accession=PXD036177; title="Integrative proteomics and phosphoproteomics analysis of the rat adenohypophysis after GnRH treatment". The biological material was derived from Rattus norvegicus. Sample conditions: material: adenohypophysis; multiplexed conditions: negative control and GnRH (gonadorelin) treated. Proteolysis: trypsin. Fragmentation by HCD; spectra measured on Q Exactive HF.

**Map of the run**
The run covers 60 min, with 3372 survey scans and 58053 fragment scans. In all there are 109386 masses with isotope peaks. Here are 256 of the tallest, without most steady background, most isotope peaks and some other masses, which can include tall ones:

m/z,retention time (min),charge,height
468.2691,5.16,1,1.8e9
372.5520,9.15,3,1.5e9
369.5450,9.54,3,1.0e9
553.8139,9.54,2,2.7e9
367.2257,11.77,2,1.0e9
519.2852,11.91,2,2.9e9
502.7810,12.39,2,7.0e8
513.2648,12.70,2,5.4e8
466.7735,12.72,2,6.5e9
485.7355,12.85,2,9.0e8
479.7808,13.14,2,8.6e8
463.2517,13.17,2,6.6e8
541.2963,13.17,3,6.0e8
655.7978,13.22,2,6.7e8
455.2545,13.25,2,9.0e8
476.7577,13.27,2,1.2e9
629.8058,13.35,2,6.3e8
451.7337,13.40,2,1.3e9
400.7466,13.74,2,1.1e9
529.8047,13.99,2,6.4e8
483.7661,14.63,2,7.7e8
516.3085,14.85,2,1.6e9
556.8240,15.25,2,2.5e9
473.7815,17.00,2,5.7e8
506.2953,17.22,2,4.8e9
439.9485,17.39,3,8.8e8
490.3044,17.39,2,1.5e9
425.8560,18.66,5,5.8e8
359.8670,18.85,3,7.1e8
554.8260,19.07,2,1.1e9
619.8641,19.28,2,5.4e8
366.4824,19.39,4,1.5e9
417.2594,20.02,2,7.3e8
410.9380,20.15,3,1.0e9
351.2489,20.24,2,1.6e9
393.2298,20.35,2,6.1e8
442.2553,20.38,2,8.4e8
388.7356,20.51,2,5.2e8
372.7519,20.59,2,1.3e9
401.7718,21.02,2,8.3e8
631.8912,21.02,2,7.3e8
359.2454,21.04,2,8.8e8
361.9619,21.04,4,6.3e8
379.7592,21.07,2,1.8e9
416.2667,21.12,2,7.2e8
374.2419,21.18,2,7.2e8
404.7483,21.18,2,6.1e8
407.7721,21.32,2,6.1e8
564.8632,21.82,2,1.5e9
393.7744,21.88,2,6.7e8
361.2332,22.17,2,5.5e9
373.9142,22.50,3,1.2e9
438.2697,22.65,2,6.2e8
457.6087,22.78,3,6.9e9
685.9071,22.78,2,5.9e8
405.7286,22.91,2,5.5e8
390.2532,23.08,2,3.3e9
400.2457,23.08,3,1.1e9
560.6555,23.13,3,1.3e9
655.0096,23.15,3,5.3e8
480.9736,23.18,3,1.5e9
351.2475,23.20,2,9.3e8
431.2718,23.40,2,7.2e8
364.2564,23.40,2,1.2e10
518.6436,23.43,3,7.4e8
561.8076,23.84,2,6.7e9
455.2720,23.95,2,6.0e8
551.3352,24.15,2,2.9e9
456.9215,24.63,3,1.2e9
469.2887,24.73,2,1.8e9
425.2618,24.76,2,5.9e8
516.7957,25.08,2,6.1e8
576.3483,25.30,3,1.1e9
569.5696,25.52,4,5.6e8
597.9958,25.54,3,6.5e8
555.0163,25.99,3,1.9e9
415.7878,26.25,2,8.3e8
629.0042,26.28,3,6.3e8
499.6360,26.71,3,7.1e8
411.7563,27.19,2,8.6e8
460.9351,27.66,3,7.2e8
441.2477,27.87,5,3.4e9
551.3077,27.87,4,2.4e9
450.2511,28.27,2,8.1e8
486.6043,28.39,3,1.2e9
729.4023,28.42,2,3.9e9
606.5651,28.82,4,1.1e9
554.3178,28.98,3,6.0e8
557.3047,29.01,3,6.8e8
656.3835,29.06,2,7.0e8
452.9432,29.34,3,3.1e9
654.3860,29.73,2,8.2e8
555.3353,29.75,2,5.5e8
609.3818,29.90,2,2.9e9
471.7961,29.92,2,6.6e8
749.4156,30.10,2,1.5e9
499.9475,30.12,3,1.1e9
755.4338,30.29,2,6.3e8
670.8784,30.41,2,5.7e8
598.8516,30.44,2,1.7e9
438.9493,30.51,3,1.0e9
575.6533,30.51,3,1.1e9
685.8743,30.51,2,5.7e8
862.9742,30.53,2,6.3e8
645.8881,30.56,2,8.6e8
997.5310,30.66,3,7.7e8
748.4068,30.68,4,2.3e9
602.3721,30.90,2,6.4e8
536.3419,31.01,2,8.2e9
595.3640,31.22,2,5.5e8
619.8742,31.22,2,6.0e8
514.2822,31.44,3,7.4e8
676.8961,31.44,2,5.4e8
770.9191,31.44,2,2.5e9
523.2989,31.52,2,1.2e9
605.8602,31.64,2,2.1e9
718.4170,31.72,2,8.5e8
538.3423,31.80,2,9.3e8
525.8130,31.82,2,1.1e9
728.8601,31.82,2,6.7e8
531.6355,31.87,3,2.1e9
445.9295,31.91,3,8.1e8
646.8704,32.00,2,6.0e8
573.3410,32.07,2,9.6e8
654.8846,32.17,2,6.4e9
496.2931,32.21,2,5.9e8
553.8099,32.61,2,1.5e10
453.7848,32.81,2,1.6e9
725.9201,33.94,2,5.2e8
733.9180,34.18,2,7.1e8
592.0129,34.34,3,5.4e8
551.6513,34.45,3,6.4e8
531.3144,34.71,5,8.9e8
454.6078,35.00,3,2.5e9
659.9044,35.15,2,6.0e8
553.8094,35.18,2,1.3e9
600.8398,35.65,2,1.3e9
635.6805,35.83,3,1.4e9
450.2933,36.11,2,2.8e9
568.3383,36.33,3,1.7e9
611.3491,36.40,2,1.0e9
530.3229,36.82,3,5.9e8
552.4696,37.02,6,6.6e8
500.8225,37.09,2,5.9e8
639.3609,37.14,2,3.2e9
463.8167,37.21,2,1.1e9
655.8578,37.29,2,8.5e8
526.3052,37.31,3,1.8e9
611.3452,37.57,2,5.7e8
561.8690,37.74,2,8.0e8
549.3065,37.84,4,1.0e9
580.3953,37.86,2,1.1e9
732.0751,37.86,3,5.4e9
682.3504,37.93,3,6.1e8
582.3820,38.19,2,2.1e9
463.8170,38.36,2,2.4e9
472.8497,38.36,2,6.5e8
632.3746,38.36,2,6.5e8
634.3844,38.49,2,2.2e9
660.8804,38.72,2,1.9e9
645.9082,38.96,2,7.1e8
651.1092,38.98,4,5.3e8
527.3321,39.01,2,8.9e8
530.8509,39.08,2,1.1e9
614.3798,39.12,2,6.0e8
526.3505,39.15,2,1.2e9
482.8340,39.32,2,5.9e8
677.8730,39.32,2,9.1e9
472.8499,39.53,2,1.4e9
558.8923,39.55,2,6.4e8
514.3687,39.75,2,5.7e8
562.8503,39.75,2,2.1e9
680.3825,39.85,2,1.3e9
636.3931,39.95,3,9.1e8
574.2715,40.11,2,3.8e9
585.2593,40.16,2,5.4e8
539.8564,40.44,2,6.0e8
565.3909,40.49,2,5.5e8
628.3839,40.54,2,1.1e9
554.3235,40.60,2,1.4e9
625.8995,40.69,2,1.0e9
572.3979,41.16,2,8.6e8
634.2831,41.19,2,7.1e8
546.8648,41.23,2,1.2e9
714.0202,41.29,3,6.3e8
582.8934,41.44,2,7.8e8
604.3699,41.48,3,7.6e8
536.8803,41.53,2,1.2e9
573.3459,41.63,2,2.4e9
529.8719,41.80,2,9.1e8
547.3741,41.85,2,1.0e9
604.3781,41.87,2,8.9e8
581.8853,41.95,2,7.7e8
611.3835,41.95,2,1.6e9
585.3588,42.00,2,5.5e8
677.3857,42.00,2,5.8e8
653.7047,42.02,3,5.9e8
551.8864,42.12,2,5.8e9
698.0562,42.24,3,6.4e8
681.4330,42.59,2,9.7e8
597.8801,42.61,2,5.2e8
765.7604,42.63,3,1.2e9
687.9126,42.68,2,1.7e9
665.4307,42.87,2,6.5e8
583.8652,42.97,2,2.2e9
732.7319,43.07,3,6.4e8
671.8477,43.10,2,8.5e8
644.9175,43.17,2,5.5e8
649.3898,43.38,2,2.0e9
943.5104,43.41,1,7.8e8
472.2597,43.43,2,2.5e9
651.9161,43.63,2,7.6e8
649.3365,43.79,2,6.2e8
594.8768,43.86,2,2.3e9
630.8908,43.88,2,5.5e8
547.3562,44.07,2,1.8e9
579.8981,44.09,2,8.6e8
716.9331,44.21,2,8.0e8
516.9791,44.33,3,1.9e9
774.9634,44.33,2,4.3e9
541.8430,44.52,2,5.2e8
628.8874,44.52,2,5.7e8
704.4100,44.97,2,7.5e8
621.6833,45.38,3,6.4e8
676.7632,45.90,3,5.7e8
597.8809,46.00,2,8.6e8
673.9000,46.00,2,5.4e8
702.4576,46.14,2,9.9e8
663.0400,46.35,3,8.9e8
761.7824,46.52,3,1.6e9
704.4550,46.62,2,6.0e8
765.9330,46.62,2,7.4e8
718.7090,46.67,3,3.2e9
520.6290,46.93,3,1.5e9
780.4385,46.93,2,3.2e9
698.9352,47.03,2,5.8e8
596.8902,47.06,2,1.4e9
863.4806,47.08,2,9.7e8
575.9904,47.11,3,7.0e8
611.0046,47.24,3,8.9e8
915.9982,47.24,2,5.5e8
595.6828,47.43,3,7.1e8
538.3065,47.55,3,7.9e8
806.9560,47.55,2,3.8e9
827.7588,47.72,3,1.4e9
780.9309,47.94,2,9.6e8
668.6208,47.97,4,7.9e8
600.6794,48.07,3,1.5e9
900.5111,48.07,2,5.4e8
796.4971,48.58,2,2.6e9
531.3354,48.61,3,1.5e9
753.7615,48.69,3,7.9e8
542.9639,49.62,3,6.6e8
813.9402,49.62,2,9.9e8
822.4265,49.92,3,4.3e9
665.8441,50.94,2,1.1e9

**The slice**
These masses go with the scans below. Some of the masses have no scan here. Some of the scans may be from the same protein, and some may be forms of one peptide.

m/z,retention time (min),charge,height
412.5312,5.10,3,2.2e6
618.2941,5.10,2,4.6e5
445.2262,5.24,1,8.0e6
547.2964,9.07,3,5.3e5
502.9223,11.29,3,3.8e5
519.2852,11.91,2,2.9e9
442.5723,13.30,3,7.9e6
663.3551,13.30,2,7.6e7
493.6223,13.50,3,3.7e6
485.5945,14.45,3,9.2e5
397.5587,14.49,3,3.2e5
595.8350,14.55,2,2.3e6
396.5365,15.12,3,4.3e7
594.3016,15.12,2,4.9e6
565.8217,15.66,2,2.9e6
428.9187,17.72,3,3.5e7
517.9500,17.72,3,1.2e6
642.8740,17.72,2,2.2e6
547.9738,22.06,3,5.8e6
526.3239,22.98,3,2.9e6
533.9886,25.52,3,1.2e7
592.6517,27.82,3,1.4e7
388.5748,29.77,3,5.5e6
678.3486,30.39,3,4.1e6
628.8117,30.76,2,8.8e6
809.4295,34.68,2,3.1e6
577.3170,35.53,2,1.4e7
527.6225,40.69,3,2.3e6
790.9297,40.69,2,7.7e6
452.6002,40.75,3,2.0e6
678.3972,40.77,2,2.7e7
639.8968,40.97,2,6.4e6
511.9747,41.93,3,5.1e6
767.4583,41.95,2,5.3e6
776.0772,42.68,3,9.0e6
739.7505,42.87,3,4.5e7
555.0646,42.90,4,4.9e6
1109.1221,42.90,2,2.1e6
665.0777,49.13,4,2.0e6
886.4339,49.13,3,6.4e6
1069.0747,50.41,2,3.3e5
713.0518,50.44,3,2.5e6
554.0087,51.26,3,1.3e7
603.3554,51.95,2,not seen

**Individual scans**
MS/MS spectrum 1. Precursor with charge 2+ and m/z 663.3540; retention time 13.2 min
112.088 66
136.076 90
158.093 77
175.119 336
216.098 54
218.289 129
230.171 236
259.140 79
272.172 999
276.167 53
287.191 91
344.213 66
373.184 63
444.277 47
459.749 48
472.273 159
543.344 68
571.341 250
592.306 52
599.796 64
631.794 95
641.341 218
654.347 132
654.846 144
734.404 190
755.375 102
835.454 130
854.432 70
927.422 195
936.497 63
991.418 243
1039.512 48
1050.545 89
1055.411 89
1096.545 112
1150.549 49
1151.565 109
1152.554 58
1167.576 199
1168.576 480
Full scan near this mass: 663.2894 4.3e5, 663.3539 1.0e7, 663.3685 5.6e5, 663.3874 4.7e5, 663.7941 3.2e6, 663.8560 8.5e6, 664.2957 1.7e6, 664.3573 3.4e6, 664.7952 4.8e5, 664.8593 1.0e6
Hits:
#1 (tmt)-GGQVYTTNTR - 99%
Matched peaks:
  112.088 Imm-R-NH3
  136.076 Imm-Y
  158.093 y1-NH3
  175.119 y1
  230.171 intact tag
  259.140 y2-NH3
  276.167 y2
  287.191 b1
  344.213 b2
  373.184 y3-NH3
  444.277 a3
  472.273 b3
  543.344 a4
  571.341 b4
  592.306 y5
  654.347 prec-H2O++
  654.846 prec-NH3++
  734.404 b5
  755.375 y6
  835.454 b6
  854.432 y7
  936.497 b7
  1039.512 y9
  1050.545 b8

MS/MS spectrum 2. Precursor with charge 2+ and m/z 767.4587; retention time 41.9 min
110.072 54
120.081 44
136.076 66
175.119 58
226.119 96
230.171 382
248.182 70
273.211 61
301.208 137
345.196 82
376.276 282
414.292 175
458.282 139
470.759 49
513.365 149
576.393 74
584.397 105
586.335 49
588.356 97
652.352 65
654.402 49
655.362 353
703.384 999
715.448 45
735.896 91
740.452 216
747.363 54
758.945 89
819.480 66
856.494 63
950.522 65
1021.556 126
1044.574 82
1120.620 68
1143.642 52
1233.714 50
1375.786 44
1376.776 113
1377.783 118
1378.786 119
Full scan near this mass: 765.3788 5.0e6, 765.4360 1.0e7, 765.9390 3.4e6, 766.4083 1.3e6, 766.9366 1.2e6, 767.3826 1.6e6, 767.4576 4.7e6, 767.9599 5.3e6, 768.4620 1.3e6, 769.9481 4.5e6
Hits:
#1 (tmt)-ALVAMNESLK(tmt) - 99%
Matched peaks:
  230.171 intact tag
  273.211 a1
  301.208 b1
  376.276 y1
  414.292 b2
  513.365 b3
  576.393 y3
  584.397 b4
  758.945 prec-NH3++
  819.480 y5
  950.522 y6
  1021.556 y7
  1120.620 y8
  1233.714 y9

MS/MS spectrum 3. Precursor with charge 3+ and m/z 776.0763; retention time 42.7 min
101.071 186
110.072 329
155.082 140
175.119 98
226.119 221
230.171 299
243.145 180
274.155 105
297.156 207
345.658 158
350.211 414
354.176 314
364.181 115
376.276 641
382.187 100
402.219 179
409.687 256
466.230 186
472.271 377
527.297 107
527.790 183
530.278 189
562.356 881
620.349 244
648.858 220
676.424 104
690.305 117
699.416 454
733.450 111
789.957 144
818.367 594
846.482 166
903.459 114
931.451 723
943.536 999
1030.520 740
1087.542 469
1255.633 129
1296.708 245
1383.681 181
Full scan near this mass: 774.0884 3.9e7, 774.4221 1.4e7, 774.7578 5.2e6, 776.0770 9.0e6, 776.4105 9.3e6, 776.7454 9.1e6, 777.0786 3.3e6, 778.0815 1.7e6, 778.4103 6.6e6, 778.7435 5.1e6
Hits:
#1 (tmt)-GDQC(cam)QLVGPAQPFHWK(tmt) - 99%
Matched peaks:
  101.071 Imm-Q
  110.072 Imm-H
  155.082 internal GP
  226.119 internal QP
  230.171 intact tag
  297.156 internal PAQ
  350.211 y3++
  354.176 internal GPAQ
  376.276 y1
  382.187 internal PFH
  402.219 b2
  472.271 y5++
  527.790 y6-NH3++
  530.278 b3
  562.356 y2
  620.349 y8++
  648.858 y9++
  690.305 b4
  699.416 y3
  818.367 b5
  846.482 y4
  903.459 a6
  931.451 b6
  943.536 y5
  1030.520 b7
  1087.542 b8
  1255.633 b10
  1296.708 y9
  1383.681 b11

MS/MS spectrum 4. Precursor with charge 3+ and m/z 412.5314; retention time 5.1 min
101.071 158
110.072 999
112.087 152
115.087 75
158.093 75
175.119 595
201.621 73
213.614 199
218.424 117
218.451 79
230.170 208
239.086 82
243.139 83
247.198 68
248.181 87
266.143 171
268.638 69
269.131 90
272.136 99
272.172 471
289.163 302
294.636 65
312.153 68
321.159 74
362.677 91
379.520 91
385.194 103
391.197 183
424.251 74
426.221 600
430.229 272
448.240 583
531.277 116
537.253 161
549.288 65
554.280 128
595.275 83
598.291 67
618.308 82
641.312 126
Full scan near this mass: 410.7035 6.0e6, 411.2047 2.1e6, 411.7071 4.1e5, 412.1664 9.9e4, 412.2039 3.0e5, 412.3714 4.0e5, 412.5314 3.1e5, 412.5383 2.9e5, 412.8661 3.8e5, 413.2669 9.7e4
Hits:
#1 (tmt)-W(diox)M(ox)SQHNR - 90%
Matched peaks:
  101.071 Imm-Q
  110.072 Imm-H
  112.087 Imm-R-NH3
  158.093 y1-NH3
  175.119 y1
  213.614 y3++
  230.170 intact tag
  269.131 y4-NH3++
  272.136 y2-NH3
  289.163 y2
  312.153 y5-H2O++
  321.159 y5++
  391.197 prec-CH4SO+++
  426.221 y3
  448.240 b1
  531.277 b2-CH4SO
  537.253 y4-NH3
  554.280 y4
  595.275 b2
  618.308 b3-CH4SO
  641.312 y5

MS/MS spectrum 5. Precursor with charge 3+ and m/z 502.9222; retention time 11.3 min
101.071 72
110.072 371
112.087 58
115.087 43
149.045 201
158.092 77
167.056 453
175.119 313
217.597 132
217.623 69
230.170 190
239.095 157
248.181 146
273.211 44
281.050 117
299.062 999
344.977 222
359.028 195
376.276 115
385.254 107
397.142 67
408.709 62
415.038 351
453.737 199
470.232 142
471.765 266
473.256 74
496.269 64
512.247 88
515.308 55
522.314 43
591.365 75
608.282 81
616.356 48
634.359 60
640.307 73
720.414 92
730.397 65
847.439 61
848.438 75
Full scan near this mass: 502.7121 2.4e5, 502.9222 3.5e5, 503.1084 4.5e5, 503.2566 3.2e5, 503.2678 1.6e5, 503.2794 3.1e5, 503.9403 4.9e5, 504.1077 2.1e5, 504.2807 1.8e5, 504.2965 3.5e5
Hits:
#1 (tmt)-QDLGSHQSYSR - 99%
Matched peaks:
  101.071 Imm-Q
  110.072 Imm-H
  112.087 Imm-R-NH3
  158.092 y1-NH3
  175.119 y1
  230.170 intact tag
  473.256 b2
  512.247 y4
  640.307 y5
  730.397 b5

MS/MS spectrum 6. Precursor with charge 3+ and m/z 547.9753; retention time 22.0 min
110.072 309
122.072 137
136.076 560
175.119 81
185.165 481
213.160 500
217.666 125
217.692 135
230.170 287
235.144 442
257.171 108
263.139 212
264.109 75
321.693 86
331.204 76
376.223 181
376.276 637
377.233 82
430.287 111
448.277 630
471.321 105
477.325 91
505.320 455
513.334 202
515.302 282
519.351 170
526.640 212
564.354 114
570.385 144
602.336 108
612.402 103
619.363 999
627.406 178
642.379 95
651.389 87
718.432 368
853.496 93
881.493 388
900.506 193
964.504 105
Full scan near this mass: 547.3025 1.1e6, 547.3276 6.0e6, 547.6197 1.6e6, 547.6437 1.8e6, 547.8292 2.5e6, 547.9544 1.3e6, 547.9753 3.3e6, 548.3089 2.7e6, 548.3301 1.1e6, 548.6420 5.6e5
Hits:
#1 (tmt)-AGLVGPEM(ox)HEK(tmt) - 99%
Matched peaks:
  110.072 Imm-H
  230.170 intact tag
  321.693 y3++
  376.276 y1
  471.321 b3
  505.320 y2
  526.640 prec-CH4SO+++
  570.385 b4
  627.406 b5
  642.379 y3
  853.496 b7

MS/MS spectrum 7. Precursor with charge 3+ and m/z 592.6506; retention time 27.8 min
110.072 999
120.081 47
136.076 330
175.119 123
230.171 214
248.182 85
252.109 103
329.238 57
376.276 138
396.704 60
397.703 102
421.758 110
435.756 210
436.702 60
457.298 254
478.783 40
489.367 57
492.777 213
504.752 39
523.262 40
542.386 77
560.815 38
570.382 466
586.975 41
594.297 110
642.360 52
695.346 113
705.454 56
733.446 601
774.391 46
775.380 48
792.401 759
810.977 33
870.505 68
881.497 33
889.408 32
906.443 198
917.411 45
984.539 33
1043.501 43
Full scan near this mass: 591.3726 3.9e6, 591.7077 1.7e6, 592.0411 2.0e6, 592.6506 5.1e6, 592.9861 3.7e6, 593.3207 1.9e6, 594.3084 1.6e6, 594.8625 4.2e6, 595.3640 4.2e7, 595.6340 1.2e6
Hits:
#1 (tmt)-VQIYHNPTANSFR - 99%
Matched peaks:
  110.072 Imm-H
  120.081 Imm-F
  136.076 Imm-Y
  175.119 y1
  230.171 intact tag
  252.109 internal HN
  329.238 b1
  396.704 y7++
  435.756 b5++
  457.298 b2
  492.777 b6++
  523.262 y4
  542.386 a3
  570.382 b3
  586.975 prec-NH3+++
  594.297 y5
  695.346 y6
  705.454 a4
  733.446 b4
  774.391 y7-H2O
  775.380 y7-NH3
  792.401 y7
  870.505 b5
  906.443 y8
  984.539 b6
  1043.501 y9

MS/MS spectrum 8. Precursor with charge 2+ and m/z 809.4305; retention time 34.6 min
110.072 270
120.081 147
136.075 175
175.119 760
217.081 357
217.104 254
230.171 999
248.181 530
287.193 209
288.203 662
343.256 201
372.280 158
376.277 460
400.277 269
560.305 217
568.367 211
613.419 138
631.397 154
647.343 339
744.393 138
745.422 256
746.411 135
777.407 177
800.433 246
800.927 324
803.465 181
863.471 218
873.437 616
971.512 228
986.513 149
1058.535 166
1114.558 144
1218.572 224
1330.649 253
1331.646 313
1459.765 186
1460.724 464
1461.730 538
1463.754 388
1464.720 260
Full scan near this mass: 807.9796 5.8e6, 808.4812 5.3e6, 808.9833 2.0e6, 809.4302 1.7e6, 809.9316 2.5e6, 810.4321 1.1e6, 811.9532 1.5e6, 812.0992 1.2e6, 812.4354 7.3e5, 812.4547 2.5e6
Hits:
#1 (tmt)-GLC(cam)SPELQSEIR - 99%
Matched peaks:
  175.119 y1
  217.081 internal SE
  230.171 intact tag
  287.193 b1
  288.203 y2
  372.280 a2
  400.277 b2
  560.305 b3
  647.343 b4
  744.393 b5
  745.422 y6
  800.433 prec-H2O++
  800.927 prec-NH3++
  873.437 b6
  971.512 y8
  986.513 b7
  1058.535 y9
  1114.558 b8
  1218.572 y10
  1330.649 b10
  1331.646 y11

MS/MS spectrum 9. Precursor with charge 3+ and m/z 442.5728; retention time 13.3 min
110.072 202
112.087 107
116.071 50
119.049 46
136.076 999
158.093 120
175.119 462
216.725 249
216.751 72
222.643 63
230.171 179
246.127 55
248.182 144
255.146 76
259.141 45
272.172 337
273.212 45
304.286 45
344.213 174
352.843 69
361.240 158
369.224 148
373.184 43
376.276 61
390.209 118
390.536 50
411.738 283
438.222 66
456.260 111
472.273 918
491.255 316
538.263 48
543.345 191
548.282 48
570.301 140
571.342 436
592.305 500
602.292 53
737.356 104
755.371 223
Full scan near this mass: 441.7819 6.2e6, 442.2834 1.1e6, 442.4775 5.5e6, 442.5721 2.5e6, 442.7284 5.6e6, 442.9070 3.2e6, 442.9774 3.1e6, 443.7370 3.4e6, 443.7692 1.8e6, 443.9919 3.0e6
Same neutral mass as scan 1, in a different charge state and at about the same time. Recurring here: scan 1's b2, b3, b4, y1, y5 and y6.
Hits:
#1 (tmt)-GGQVYTTNTR - 99%
Matched peaks:
  112.087 Imm-R-NH3
  136.076 Imm-Y
  158.093 y1-NH3
  175.119 y1
  230.171 intact tag
  259.141 y2-NH3
  344.213 b2
  373.184 y3-NH3
  390.209 y3
  472.273 b3
  491.255 y4
  543.345 a4
  571.342 b4
  592.305 y5
  737.356 y6-H2O
  755.371 y6

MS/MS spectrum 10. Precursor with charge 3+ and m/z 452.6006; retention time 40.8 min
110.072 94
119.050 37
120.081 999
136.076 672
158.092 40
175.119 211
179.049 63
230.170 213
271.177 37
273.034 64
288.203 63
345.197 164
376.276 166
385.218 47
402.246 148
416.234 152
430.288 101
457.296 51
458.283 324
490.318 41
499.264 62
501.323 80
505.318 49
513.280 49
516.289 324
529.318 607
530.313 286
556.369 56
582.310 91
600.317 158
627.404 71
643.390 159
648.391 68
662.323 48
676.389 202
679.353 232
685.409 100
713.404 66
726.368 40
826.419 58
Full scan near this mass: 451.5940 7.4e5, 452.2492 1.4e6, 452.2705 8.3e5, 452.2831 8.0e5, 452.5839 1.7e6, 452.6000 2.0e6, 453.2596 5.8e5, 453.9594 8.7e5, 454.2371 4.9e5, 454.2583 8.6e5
Hits:
#1 (tmt)-ADPSILQNLR - 98%
Matched peaks:
  158.092 y1-NH3
  175.119 y1
  230.170 intact tag
  271.177 y2-NH3
  288.203 y2
  385.218 y3-NH3
  402.246 y3
  416.234 b2
  582.310 b4-H2O
  600.317 b4
  643.390 y5
  685.409 a5
  713.404 b5

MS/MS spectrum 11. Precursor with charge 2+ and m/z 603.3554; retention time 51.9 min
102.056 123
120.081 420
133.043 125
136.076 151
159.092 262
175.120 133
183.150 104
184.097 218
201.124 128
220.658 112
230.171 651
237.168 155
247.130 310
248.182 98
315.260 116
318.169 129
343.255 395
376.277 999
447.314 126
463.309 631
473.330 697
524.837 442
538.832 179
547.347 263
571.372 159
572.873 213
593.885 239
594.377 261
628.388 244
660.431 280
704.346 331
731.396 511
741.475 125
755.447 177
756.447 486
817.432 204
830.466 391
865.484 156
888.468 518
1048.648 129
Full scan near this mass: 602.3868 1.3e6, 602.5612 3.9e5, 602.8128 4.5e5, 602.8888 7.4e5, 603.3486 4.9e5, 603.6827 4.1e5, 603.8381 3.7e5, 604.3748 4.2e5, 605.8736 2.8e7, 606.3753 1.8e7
Hits: no reliable match

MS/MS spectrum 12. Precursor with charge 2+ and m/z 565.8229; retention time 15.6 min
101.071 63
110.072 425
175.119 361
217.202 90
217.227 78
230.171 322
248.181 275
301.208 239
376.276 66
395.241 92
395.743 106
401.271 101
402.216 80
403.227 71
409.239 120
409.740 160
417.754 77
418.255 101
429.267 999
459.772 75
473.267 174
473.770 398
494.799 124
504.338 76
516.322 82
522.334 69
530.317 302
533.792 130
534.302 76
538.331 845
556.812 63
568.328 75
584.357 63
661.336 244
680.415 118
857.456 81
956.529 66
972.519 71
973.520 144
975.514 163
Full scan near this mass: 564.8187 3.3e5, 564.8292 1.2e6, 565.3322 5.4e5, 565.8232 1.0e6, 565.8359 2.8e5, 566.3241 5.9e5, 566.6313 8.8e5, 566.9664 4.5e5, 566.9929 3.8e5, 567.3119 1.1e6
Hits:
#1 (tmt)-TSENPVVR - 90%
Matched peaks:
  175.119 y1
  230.171 intact tag
  418.255 b2
  556.812 prec-H2O++
  584.357 y5
  661.336 b4
  857.456 b6
  956.529 b7

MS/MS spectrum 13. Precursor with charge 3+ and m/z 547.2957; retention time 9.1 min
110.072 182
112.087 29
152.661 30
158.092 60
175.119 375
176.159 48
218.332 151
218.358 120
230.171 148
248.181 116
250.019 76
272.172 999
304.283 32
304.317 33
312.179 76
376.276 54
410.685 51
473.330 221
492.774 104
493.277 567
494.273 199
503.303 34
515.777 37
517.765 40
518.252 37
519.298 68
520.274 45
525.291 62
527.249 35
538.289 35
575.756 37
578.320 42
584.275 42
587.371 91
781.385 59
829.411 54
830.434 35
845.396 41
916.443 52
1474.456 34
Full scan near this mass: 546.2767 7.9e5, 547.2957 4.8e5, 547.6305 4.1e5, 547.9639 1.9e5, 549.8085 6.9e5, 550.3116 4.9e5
Hits:
#1 (tmt)-SNFHNSHNPK(tmt) - 85%
Matched peaks:
  110.072 Imm-H
  230.171 intact tag
  376.276 y1
  473.330 y2
  518.252 b7-H2O++
  527.249 b7++
  575.756 b8-NH3++
  578.320 b3
  584.275 b8++
  587.371 y3
  829.411 b5
  916.443 b6

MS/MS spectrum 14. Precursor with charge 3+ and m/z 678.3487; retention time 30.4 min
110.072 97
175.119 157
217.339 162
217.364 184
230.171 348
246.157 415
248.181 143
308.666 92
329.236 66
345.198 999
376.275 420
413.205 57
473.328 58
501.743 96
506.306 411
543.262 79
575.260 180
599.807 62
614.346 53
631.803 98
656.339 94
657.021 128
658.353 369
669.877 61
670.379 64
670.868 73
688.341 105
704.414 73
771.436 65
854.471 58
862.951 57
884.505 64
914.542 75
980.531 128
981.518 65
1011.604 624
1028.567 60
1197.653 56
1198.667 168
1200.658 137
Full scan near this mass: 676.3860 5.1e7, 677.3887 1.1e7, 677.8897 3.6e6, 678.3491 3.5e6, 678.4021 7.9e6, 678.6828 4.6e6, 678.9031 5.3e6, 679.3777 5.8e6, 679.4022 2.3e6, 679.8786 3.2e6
Hits:
#1 (tmt)-RDDNSGQM(ox)LLPLSDAR - 90%
Matched peaks:
  175.119 y1
  230.171 intact tag
  246.157 y2
  308.666 b3++
  413.205 internal PLSD
  501.743 b7++
  575.260 b8++
  599.807 y11-H2O++
  631.803 b9++
  658.353 y6
  688.341 b10++
  771.436 y7

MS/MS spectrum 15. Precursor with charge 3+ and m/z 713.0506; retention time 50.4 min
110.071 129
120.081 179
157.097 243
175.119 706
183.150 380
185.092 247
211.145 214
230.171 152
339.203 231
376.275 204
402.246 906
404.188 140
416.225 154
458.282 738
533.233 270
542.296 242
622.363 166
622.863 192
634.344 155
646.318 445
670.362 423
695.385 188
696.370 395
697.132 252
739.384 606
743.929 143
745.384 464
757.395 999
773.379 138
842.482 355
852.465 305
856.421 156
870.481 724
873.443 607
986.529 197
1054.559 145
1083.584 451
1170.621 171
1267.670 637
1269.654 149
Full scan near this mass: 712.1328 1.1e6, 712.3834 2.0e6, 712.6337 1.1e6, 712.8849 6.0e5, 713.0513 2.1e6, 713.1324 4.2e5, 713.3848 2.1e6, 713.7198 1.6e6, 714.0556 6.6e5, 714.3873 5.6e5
Hits:
#1 (tmt)-LDPDSIPSPIQVIENDR - 99%
Matched peaks:
  157.097 internal PS-CO
  175.119 y1
  183.150 internal IP-CO
  185.092 internal PS
  211.145 internal IP
  230.171 intact tag
  339.203 internal PIQ
  404.188 y3
  458.282 b2
  533.233 y4
  542.296 y9++
  634.344 y11++
  646.318 y5
  670.362 b4
  739.384 b5-H2O
  745.384 y6
  757.395 b5
  842.482 a6
  852.465 b6-H2O
  856.421 y7-NH3
  870.481 b6
  873.443 y7
  986.529 y8
  1054.559 b8
  1083.584 y9
  1170.621 y10
  1267.670 y11

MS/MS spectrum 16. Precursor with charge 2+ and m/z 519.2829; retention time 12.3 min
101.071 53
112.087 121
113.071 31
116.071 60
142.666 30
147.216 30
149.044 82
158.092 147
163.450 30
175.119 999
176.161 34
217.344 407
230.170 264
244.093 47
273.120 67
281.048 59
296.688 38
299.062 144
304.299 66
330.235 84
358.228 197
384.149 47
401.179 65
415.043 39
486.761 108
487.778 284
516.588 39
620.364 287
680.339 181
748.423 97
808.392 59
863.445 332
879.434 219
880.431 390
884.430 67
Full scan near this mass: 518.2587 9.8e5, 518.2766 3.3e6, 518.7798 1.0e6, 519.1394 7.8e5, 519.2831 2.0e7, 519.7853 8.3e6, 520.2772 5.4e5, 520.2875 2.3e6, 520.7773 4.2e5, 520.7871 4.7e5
Hits: unassigned

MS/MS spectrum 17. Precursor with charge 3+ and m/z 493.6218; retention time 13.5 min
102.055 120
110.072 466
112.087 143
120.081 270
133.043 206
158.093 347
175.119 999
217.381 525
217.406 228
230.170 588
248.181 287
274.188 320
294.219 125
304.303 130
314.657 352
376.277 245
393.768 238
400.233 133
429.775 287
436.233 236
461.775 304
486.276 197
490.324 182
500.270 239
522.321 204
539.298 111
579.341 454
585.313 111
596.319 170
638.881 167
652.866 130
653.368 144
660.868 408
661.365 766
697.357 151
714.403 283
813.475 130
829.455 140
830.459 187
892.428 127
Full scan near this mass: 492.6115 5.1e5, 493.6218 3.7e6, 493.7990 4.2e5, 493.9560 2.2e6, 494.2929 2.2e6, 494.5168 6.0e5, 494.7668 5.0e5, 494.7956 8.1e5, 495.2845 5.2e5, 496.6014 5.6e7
Hits:
#1 (tmt)-K(tmt)AQQEGGFR - 99%
Matched peaks:
  102.055 Imm-E
  112.087 Imm-R-NH3
  120.081 Imm-F
  158.093 y1-NH3
  175.119 y1
  230.170 intact tag
  294.219 b1++
  393.768 b3++
  436.233 y4
  522.321 b5++
  579.341 b7++
  652.866 b8++
  653.368 b8++ isotope
  892.428 y8

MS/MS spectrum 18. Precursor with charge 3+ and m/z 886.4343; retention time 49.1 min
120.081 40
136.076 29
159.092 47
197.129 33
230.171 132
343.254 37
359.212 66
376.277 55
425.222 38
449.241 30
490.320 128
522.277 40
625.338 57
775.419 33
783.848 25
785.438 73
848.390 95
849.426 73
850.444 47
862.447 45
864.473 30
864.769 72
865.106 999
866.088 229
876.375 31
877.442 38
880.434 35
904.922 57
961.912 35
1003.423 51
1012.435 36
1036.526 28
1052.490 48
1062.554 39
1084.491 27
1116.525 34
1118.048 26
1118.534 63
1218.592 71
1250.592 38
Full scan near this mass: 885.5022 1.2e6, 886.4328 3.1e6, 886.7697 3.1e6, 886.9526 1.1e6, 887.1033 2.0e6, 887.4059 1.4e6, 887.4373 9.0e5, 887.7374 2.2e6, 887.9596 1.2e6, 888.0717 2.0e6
Hits:
#1 (tmt)-EYFGGFGEVESIELPM(ox)DNK(tmt), carrying a sodium ion in place of a proton (+21.982 Da) at an undetermined site - 35%
Matched peaks:
  120.081 Imm-F
  136.076 Imm-Y
  230.171 intact tag
  359.212 b1
  376.277 y1
  425.222 y5++
  490.320 y2
  522.277 b2
  785.438 y5-CH4SO
  849.426 y5
  865.106 prec-CH4SO+++
  880.434 prec-H2O+++
  1116.525 b8

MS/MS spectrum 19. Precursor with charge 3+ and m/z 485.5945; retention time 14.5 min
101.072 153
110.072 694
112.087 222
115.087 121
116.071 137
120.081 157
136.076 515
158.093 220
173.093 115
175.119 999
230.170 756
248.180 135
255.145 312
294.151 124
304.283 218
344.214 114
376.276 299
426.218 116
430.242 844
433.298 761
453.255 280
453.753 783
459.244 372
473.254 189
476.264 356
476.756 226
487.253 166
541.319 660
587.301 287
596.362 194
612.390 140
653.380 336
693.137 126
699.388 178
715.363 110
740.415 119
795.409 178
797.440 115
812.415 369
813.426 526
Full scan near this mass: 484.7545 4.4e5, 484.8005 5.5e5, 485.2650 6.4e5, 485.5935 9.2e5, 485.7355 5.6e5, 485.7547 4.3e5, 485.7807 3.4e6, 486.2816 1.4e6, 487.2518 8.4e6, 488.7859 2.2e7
Hits:
#1 (tmt)-GGDQQSGYGK(tmt) - 99%
Matched peaks:
  101.072 Imm-Q
  136.076 Imm-Y
  230.170 intact tag
  344.214 b2
  376.276 y1
  433.298 y2
  459.244 b3
  587.301 b4
  596.362 y3
  653.380 y4
  715.363 b5
  740.415 y5

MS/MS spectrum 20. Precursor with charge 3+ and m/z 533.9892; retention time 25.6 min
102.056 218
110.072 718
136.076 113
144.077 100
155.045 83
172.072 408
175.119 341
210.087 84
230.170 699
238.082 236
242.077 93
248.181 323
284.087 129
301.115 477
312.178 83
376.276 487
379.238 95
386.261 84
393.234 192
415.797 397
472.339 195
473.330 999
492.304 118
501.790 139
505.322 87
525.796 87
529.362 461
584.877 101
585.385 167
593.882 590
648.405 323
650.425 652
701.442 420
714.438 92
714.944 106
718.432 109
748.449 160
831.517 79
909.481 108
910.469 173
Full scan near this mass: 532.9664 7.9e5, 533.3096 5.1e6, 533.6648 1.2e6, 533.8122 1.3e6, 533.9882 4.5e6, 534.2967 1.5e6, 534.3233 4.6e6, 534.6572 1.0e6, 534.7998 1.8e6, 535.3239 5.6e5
Hits:
#1 NGELENIK(tmt)PK(tmt) - 99%
Matched peaks:
  102.056 Imm-E
  144.077 a2
  155.045 b2-NH3
  172.072 b2
  230.170 intact tag
  284.087 b3-NH3
  301.115 b3
  376.276 y1
  415.797 y3++
  472.339 y4++
  473.330 y2
  529.362 y5++
  584.877 y6-H2O++
  593.882 y6++
  650.425 y7++
  714.438 internal ENIK(tmt)
  714.944 y8++

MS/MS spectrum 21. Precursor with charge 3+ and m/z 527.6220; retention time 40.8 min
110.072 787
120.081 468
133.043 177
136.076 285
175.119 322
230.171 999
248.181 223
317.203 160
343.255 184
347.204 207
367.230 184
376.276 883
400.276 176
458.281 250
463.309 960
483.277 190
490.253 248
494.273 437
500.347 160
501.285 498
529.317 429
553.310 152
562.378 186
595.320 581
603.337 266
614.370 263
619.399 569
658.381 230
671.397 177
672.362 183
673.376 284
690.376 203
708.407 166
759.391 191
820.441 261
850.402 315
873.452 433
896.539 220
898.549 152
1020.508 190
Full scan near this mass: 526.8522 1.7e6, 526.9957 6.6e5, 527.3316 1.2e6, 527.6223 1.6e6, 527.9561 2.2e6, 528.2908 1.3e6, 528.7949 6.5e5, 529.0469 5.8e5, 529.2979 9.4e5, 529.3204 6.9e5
Hits:
#1 (tmt)-SPSLGSDLTFATR - 99%
Matched peaks:
  120.081 Imm-F
  175.119 y1
  230.171 intact tag
  317.203 b1
  347.204 y3
  483.277 b3-H2O
  494.273 y4
  501.285 b3
  595.320 y5
  614.370 b4
  671.397 b5
  708.407 y6
  873.452 b7

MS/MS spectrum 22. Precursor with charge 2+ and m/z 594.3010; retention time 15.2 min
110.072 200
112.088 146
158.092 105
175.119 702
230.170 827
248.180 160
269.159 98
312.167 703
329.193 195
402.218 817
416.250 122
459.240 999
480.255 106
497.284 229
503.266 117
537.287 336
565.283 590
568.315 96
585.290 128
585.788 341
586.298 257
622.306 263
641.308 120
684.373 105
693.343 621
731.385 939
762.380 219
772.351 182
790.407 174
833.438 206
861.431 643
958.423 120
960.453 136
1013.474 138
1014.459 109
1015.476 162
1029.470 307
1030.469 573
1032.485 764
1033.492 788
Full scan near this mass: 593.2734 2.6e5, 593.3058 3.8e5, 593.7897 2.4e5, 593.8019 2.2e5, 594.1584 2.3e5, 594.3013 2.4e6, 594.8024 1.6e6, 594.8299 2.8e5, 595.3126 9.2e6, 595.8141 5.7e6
Hits:
#1 (tmt)-WMSQHNR - 99%
Matched peaks:
  110.072 Imm-H
  112.088 Imm-R-NH3
  158.092 y1-NH3
  175.119 y1
  230.170 intact tag
  416.250 b1
  585.290 prec-H2O++
  585.788 prec-NH3++
  641.308 y5
  762.380 b4
  772.351 y6
  1013.474 b6

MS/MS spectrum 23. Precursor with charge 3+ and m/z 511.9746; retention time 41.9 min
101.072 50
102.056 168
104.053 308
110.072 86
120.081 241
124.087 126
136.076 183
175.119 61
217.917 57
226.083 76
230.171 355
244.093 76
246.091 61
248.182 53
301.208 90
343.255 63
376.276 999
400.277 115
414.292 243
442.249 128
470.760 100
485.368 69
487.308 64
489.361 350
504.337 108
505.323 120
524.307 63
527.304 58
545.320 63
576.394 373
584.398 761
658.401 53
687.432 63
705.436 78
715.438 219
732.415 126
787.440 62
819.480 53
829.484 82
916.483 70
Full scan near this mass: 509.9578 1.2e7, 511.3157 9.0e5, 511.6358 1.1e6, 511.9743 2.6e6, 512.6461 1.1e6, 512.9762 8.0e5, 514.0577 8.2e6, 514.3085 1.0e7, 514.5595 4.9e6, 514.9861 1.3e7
The same neutral mass as scan 2, in a different charge state and at about the same time. Recurring here: scan 2's b1, b2, b4, y1, y3 and y5.
Hits:
#1 (tmt)-ALVAMNESLK(tmt) - 99%
Matched peaks:
  102.056 Imm-E
  104.053 Imm-M
  226.083 internal NE-H2O
  230.171 intact tag
  244.093 internal NE
  246.091 internal MN
  301.208 b1
  376.276 y1
  414.292 b2
  485.368 a3
  489.361 y2
  576.394 y3
  584.398 b4
  705.436 y4
  715.438 b5
  819.480 y5
  829.484 b6

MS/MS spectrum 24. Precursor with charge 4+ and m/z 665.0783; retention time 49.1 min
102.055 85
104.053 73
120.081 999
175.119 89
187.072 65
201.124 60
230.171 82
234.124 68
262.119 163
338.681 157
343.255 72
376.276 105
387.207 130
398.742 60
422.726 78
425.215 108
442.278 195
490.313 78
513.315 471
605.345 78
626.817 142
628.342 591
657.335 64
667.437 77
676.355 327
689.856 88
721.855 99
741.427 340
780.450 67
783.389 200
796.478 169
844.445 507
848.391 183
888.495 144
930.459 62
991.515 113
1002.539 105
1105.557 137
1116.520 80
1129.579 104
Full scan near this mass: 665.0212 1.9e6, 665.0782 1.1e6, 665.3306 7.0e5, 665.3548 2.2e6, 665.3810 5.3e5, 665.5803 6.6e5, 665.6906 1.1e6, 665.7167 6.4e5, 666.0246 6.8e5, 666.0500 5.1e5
Hits:
#1 (tmt)-EYFGGFGEVESIELPM(ox)DNK(tmt) and a sodium ion in place of a proton (+21.982 Da), position not fixed by the fragments - 35%
Matched peaks:
  102.055 Imm-E
  104.053 Imm-M
  120.081 Imm-F
  230.171 intact tag
  262.119 internal FGG
  376.276 y1
  425.215 y5++
  490.313 y2
  605.345 y3
  689.856 y10-CH4SO++
  721.855 y10++
  783.389 b5
  930.459 b6
  1116.520 b8

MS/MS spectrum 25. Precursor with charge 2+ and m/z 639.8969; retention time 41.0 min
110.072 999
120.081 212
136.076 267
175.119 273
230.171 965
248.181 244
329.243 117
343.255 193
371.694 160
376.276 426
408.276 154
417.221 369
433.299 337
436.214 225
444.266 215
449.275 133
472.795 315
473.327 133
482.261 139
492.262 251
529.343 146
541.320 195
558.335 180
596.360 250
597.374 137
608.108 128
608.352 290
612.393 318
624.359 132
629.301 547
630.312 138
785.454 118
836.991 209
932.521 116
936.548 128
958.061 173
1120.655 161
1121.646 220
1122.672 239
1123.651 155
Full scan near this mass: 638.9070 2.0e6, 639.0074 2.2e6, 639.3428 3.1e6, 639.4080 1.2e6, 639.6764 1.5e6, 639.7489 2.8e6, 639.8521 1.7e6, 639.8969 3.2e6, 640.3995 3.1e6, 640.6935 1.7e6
Hits:
#1 (tmt)-IQSLMTK(tmt) - 20%
#2 (tmt)-LLSQTMK(tmt) - 10%
Matched peaks for the leading candidate:
  230.171 intact tag
  343.255 b1
  376.276 y1
  541.320 b3-NH3
  558.335 b3
  608.352 y3
  785.454 b5-NH3
  936.548 y6

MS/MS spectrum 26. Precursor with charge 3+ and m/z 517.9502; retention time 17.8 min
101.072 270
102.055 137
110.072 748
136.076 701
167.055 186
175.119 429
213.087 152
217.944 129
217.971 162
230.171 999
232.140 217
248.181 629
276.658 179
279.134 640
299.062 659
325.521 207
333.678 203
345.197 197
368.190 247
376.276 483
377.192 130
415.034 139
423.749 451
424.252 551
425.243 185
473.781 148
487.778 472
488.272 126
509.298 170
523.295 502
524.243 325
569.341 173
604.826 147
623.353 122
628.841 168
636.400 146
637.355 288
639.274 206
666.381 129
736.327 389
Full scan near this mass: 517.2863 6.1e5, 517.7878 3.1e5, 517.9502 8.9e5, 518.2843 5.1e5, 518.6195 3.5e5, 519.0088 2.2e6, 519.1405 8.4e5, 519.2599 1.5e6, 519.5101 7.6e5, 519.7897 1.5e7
Hits:
#1 (tmt)-GHQNSYK(tmt)PY - 99%
Matched peaks:
  101.072 Imm-Q
  110.072 Imm-H
  136.076 Imm-Y
  230.171 intact tag
  276.658 b3++
  279.134 y2
  333.678 b4++
  368.190 b5-H2O++
  377.192 b5++
  424.252 b2
  628.841 b7-NH3++
  636.400 y3
  637.355 b7++

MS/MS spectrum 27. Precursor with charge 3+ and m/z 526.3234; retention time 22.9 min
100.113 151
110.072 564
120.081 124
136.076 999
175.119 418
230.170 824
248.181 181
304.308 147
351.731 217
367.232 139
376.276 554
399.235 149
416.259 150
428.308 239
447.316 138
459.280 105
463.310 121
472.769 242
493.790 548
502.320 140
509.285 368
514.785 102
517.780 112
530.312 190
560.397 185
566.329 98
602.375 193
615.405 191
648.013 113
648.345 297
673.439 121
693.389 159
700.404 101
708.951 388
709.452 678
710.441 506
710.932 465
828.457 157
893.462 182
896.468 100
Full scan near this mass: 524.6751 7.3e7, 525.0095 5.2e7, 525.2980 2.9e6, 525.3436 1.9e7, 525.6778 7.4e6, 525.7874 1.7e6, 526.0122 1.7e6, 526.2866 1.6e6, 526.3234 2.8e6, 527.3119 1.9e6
Hits:
#1 (tmt)-K(tmt)DEADLAK(tmt) - 90%
Matched peaks:
  230.170 intact tag
  351.731 b2++
  376.276 y1
  447.316 y2
  509.285 b5++
  560.397 y3

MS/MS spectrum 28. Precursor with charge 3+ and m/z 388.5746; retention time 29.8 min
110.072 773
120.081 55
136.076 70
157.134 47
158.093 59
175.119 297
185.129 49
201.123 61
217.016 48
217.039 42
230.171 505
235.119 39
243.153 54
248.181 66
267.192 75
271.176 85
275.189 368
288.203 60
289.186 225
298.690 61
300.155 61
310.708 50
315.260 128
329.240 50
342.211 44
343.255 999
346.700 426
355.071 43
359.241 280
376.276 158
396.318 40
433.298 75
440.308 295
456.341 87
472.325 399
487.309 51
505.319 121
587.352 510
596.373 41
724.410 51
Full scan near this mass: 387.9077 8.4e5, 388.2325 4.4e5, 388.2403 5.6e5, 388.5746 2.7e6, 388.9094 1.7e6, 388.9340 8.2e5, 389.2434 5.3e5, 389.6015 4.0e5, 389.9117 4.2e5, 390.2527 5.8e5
Hits:
#1 (tmt)-IPHDIAIR - 99%
Matched peaks:
  110.072 Imm-H
  157.134 internal IA-CO
  158.093 y1-NH3
  175.119 y1
  185.129 internal IA
  230.171 intact tag
  235.119 internal PH
  271.176 y2-NH3
  288.203 y2
  289.186 b3++
  300.155 internal DIA
  315.260 a1
  342.211 y3-NH3
  343.255 b1
  346.700 b4++
  359.241 y3
  440.308 b2
  472.325 y4
  587.352 y5
  724.410 y6

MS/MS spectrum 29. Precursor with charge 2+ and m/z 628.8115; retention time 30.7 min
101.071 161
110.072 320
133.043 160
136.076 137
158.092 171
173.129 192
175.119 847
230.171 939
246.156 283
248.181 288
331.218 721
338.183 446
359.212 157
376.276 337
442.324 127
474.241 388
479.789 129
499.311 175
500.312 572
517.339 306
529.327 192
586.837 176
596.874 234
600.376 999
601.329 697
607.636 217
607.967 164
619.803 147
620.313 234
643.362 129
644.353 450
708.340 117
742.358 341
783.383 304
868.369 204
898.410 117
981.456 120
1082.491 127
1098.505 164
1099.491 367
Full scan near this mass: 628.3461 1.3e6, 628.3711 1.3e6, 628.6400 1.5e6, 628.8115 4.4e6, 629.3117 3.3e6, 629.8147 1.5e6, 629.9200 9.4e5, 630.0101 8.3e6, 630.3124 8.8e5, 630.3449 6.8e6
Hits:
#1 (tmt)-EN(deam)FSC(cam)LTR - 99%
Matched peaks:
  133.043 Imm-C(cam)
  158.092 y1-NH3
  175.119 y1
  230.171 intact tag
  331.218 a1
  359.212 b1
  474.241 b2
  619.803 prec-H2O++
  708.340 b4
  783.383 y6
  868.369 b5
  898.410 y7
  981.456 b6

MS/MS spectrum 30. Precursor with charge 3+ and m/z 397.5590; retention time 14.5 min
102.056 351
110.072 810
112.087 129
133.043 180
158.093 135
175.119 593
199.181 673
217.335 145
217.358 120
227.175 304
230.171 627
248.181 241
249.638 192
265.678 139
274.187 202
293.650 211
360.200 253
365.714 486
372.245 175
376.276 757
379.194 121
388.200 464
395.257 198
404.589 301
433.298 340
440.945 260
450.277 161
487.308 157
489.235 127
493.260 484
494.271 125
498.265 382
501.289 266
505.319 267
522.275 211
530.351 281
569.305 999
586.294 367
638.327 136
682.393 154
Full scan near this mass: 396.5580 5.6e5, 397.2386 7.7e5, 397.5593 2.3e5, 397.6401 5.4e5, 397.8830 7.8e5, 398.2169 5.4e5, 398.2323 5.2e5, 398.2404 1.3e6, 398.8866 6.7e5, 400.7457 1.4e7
Hits:
#1 (tmt)-AAEC(cam)PGK(tmt) - 95%
Matched peaks:
  102.056 Imm-E
  133.043 Imm-C(cam)
  230.171 intact tag
  265.678 y3++
  372.245 b2
  376.276 y1
  433.298 y2
  501.289 b3
  530.351 y3

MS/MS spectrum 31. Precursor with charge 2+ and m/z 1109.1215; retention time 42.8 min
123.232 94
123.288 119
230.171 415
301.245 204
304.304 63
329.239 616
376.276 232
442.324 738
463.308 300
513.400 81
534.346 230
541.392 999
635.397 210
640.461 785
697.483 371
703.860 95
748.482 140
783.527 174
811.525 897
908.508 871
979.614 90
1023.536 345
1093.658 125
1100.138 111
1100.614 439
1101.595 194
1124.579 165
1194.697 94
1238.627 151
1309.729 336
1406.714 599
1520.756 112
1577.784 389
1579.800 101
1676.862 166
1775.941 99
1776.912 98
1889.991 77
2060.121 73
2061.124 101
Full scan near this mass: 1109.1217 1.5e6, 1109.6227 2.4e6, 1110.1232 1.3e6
Hits:
#1 (tmt)-VIVVGNPANTN(deam)C(cam)LTASK(tmt) - 99%
Matched peaks:
  230.171 intact tag
  301.245 a1
  329.239 b1
  376.276 y1
  442.324 b2
  463.308 y2
  513.400 a3
  534.346 y3
  541.392 b3
  635.397 y4
  640.461 b4
  697.483 b5
  703.860 y11++
  748.482 y5
  783.527 a6
  811.525 b6
  908.508 y6
  979.614 b8
  1023.536 y7
  1093.658 b9
  1100.614 prec-NH3++
  1124.579 y8
  1194.697 b10
  1238.627 y9
  1309.729 b11
  1406.714 y11
  1520.756 y12
  1577.784 y13
  1676.862 y14

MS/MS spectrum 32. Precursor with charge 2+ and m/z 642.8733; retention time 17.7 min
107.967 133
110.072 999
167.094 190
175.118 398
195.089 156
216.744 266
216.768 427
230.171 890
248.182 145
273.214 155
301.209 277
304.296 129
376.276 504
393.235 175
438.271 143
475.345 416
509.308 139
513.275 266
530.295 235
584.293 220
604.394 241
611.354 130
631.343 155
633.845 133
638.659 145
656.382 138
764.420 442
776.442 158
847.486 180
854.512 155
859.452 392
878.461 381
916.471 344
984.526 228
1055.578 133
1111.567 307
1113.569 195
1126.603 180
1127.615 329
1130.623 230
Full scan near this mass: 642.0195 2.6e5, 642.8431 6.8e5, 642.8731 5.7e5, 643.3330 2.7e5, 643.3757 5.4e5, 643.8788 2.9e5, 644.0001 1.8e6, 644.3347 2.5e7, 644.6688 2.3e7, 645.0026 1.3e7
Hits:
#1 (tmt)-AHAFVVQQR - 99%
Matched peaks:
  110.072 Imm-H
  175.118 y1
  230.171 intact tag
  273.214 a1
  301.209 b1
  438.271 b2
  509.308 b3
  513.275 y4-NH3
  530.295 y4
  656.382 b4
  776.442 y6
  847.486 y7
  854.512 b6
  984.526 y8

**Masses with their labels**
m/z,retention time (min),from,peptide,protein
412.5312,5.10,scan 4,(tmt)-W(diox)M(ox)SQHNR,Pafah1b2
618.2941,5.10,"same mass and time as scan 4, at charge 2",(tmt)-W(diox)M(ox)SQHNR,Pafah1b2
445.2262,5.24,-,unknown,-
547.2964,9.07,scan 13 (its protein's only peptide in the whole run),(tmt)-SNFHNSHNPK(tmt),Senp7 (rests on one peptide)
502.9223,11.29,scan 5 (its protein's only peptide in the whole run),(tmt)-QDLGSHQSYSR,Cd34 (rests on one peptide)
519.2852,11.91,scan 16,unknown,-
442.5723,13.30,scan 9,(tmt)-GGQVYTTNTR,"SEC24 homolog D, COPII coat complex component (A0A8I6AII2)"
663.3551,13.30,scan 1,(tmt)-GGQVYTTNTR,"SEC24 homolog D, COPII coat complex component (A0A8I6AII2)"
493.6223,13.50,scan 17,(tmt)-K(tmt)AQQEGGFR,Dhx29
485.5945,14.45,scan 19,(tmt)-GGDQQSGYGK(tmt),a variant or close relative of Hnrnpd
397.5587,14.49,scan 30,(tmt)-AAEC(cam)PGK(tmt),"SEC24 homolog D, COPII coat complex component (A0A8I6AII2)"
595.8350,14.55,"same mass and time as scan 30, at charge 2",(tmt)-AAEC(cam)PGK(tmt),"SEC24 homolog D, COPII coat complex component (A0A8I6AII2)"
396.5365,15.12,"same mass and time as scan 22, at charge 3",(tmt)-WMSQHNR,Pafah1b2
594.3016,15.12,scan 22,(tmt)-WMSQHNR,Pafah1b2
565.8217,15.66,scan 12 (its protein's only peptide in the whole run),(tmt)-TSENPVVR,Bmp2k (rests on one peptide)
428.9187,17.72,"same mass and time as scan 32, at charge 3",(tmt)-AHAFVVQQR,Plec
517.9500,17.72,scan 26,(tmt)-GHQNSYK(tmt)PY,Hnrnpd
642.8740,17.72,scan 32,(tmt)-AHAFVVQQR,Plec
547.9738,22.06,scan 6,(tmt)-AGLVGPEM(ox)HEK(tmt),Plec
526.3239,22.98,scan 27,(tmt)-K(tmt)DEADLAK(tmt),Dhx29
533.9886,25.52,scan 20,NGELENIK(tmt)PK(tmt),Pafah1b2
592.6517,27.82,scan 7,(tmt)-VQIYHNPTANSFR,Vasp
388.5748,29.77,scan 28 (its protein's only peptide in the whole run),(tmt)-IPHDIAIR,Lrig1 (rests on one peptide)
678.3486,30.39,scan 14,(tmt)-RDDNSGQM(ox)LLPLSDAR,Plec
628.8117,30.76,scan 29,(tmt)-EN(deam)FSC(cam)LTR,Mdh1
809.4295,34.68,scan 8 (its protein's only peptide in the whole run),(tmt)-GLC(cam)SPELQSEIR,Khnyn (rests on one peptide)
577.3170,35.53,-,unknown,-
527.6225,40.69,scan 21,(tmt)-SPSLGSDLTFATR,Sntb2
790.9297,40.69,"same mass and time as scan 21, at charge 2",(tmt)-SPSLGSDLTFATR,Sntb2
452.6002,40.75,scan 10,(tmt)-ADPSILQNLR,Ccdc93
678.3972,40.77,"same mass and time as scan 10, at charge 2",(tmt)-ADPSILQNLR,Ccdc93
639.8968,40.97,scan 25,(tmt)-IQSLMTK(tmt) (only a guess),"Ccdc93, if the peptide is right"
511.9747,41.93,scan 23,(tmt)-ALVAMNESLK(tmt),Ccdc93
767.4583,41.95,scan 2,(tmt)-ALVAMNESLK(tmt),Ccdc93
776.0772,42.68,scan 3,(tmt)-GDQC(cam)QLVGPAQPFHWK(tmt),Plec
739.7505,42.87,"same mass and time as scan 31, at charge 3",(tmt)-VIVVGNPANTN(deam)C(cam)LTASK(tmt),Mdh1
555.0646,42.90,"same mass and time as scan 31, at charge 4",(tmt)-VIVVGNPANTN(deam)C(cam)LTASK(tmt),Mdh1
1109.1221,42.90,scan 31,(tmt)-VIVVGNPANTN(deam)C(cam)LTASK(tmt),Mdh1
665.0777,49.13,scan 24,"(tmt)-EYFGGFGEVESIELPM(ox)DNK(tmt) and a sodium ion in place of a proton (+21.982 Da), position not fixed by the fragments (only a guess)","Hnrnpd, if the peptide is right"
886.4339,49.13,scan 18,(tmt)-EYFGGFGEVESIELPM(ox)DNK(tmt) with a sodium ion in place of a proton (+21.982 Da) (unlocalised) (only a guess),"Hnrnpd, if the peptide is right"
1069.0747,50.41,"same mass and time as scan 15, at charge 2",(tmt)-LDPDSIPSPIQVIENDR,"SEC24 homolog D, COPII coat complex component (A0A8I6AII2)"
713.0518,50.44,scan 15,(tmt)-LDPDSIPSPIQVIENDR,"SEC24 homolog D, COPII coat complex component (A0A8I6AII2)"
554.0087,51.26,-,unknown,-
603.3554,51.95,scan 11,unknown,-

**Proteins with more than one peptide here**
- Scans 1, 9, 15 and 30: 3 peptides of SEC24 homolog D, COPII coat complex component (ENSRNOG00000070921, A0A8I6AII2). These scans cover residues 279-295, 299-308 and 590-596 of its 1052 residues.
- Scans 2, 10 and 23: 2 peptides of Coiled-coil domain-containing protein 93 (Ccdc93, Q5BJT7). These scans cover residues 378-397 of its 629 residues. Scan 25 may belong here too.
- Scans 3, 6, 14 and 32: 4 peptides of Plectin (Plec, P30427). These scans cover residues 965-980, 2193-2201, 3224-3234 and 4006-4021 of its 4687 residues.
- Scans 4, 20 and 22: 2 peptides of Platelet-activating factor acetylhydrolase IB subunit alpha2 (Pafah1b2, O35264). These scans cover residues 24-30 and 87-96 of its 229 residues.
- Scans 17 and 27: 2 peptides of ATP-dependent RNA helicase DHX29 (Dhx29, D3ZHW0). These scans cover residues 1118-1125 and 1147-1155 of its 1366 residues.
- Scans 19 and 26: 2 peptides of Heterogeneous nuclear ribonucleoprotein D0 (Hnrnpd, Q9JJ54) or of its close relatives. Scans 18 and 24 may belong here too.
- Scans 29 and 31: 2 peptides of Malate dehydrogenase, cytoplasmic (Mdh1, O88989). These scans cover residues 126-142 and 150-157 of its 334 residues.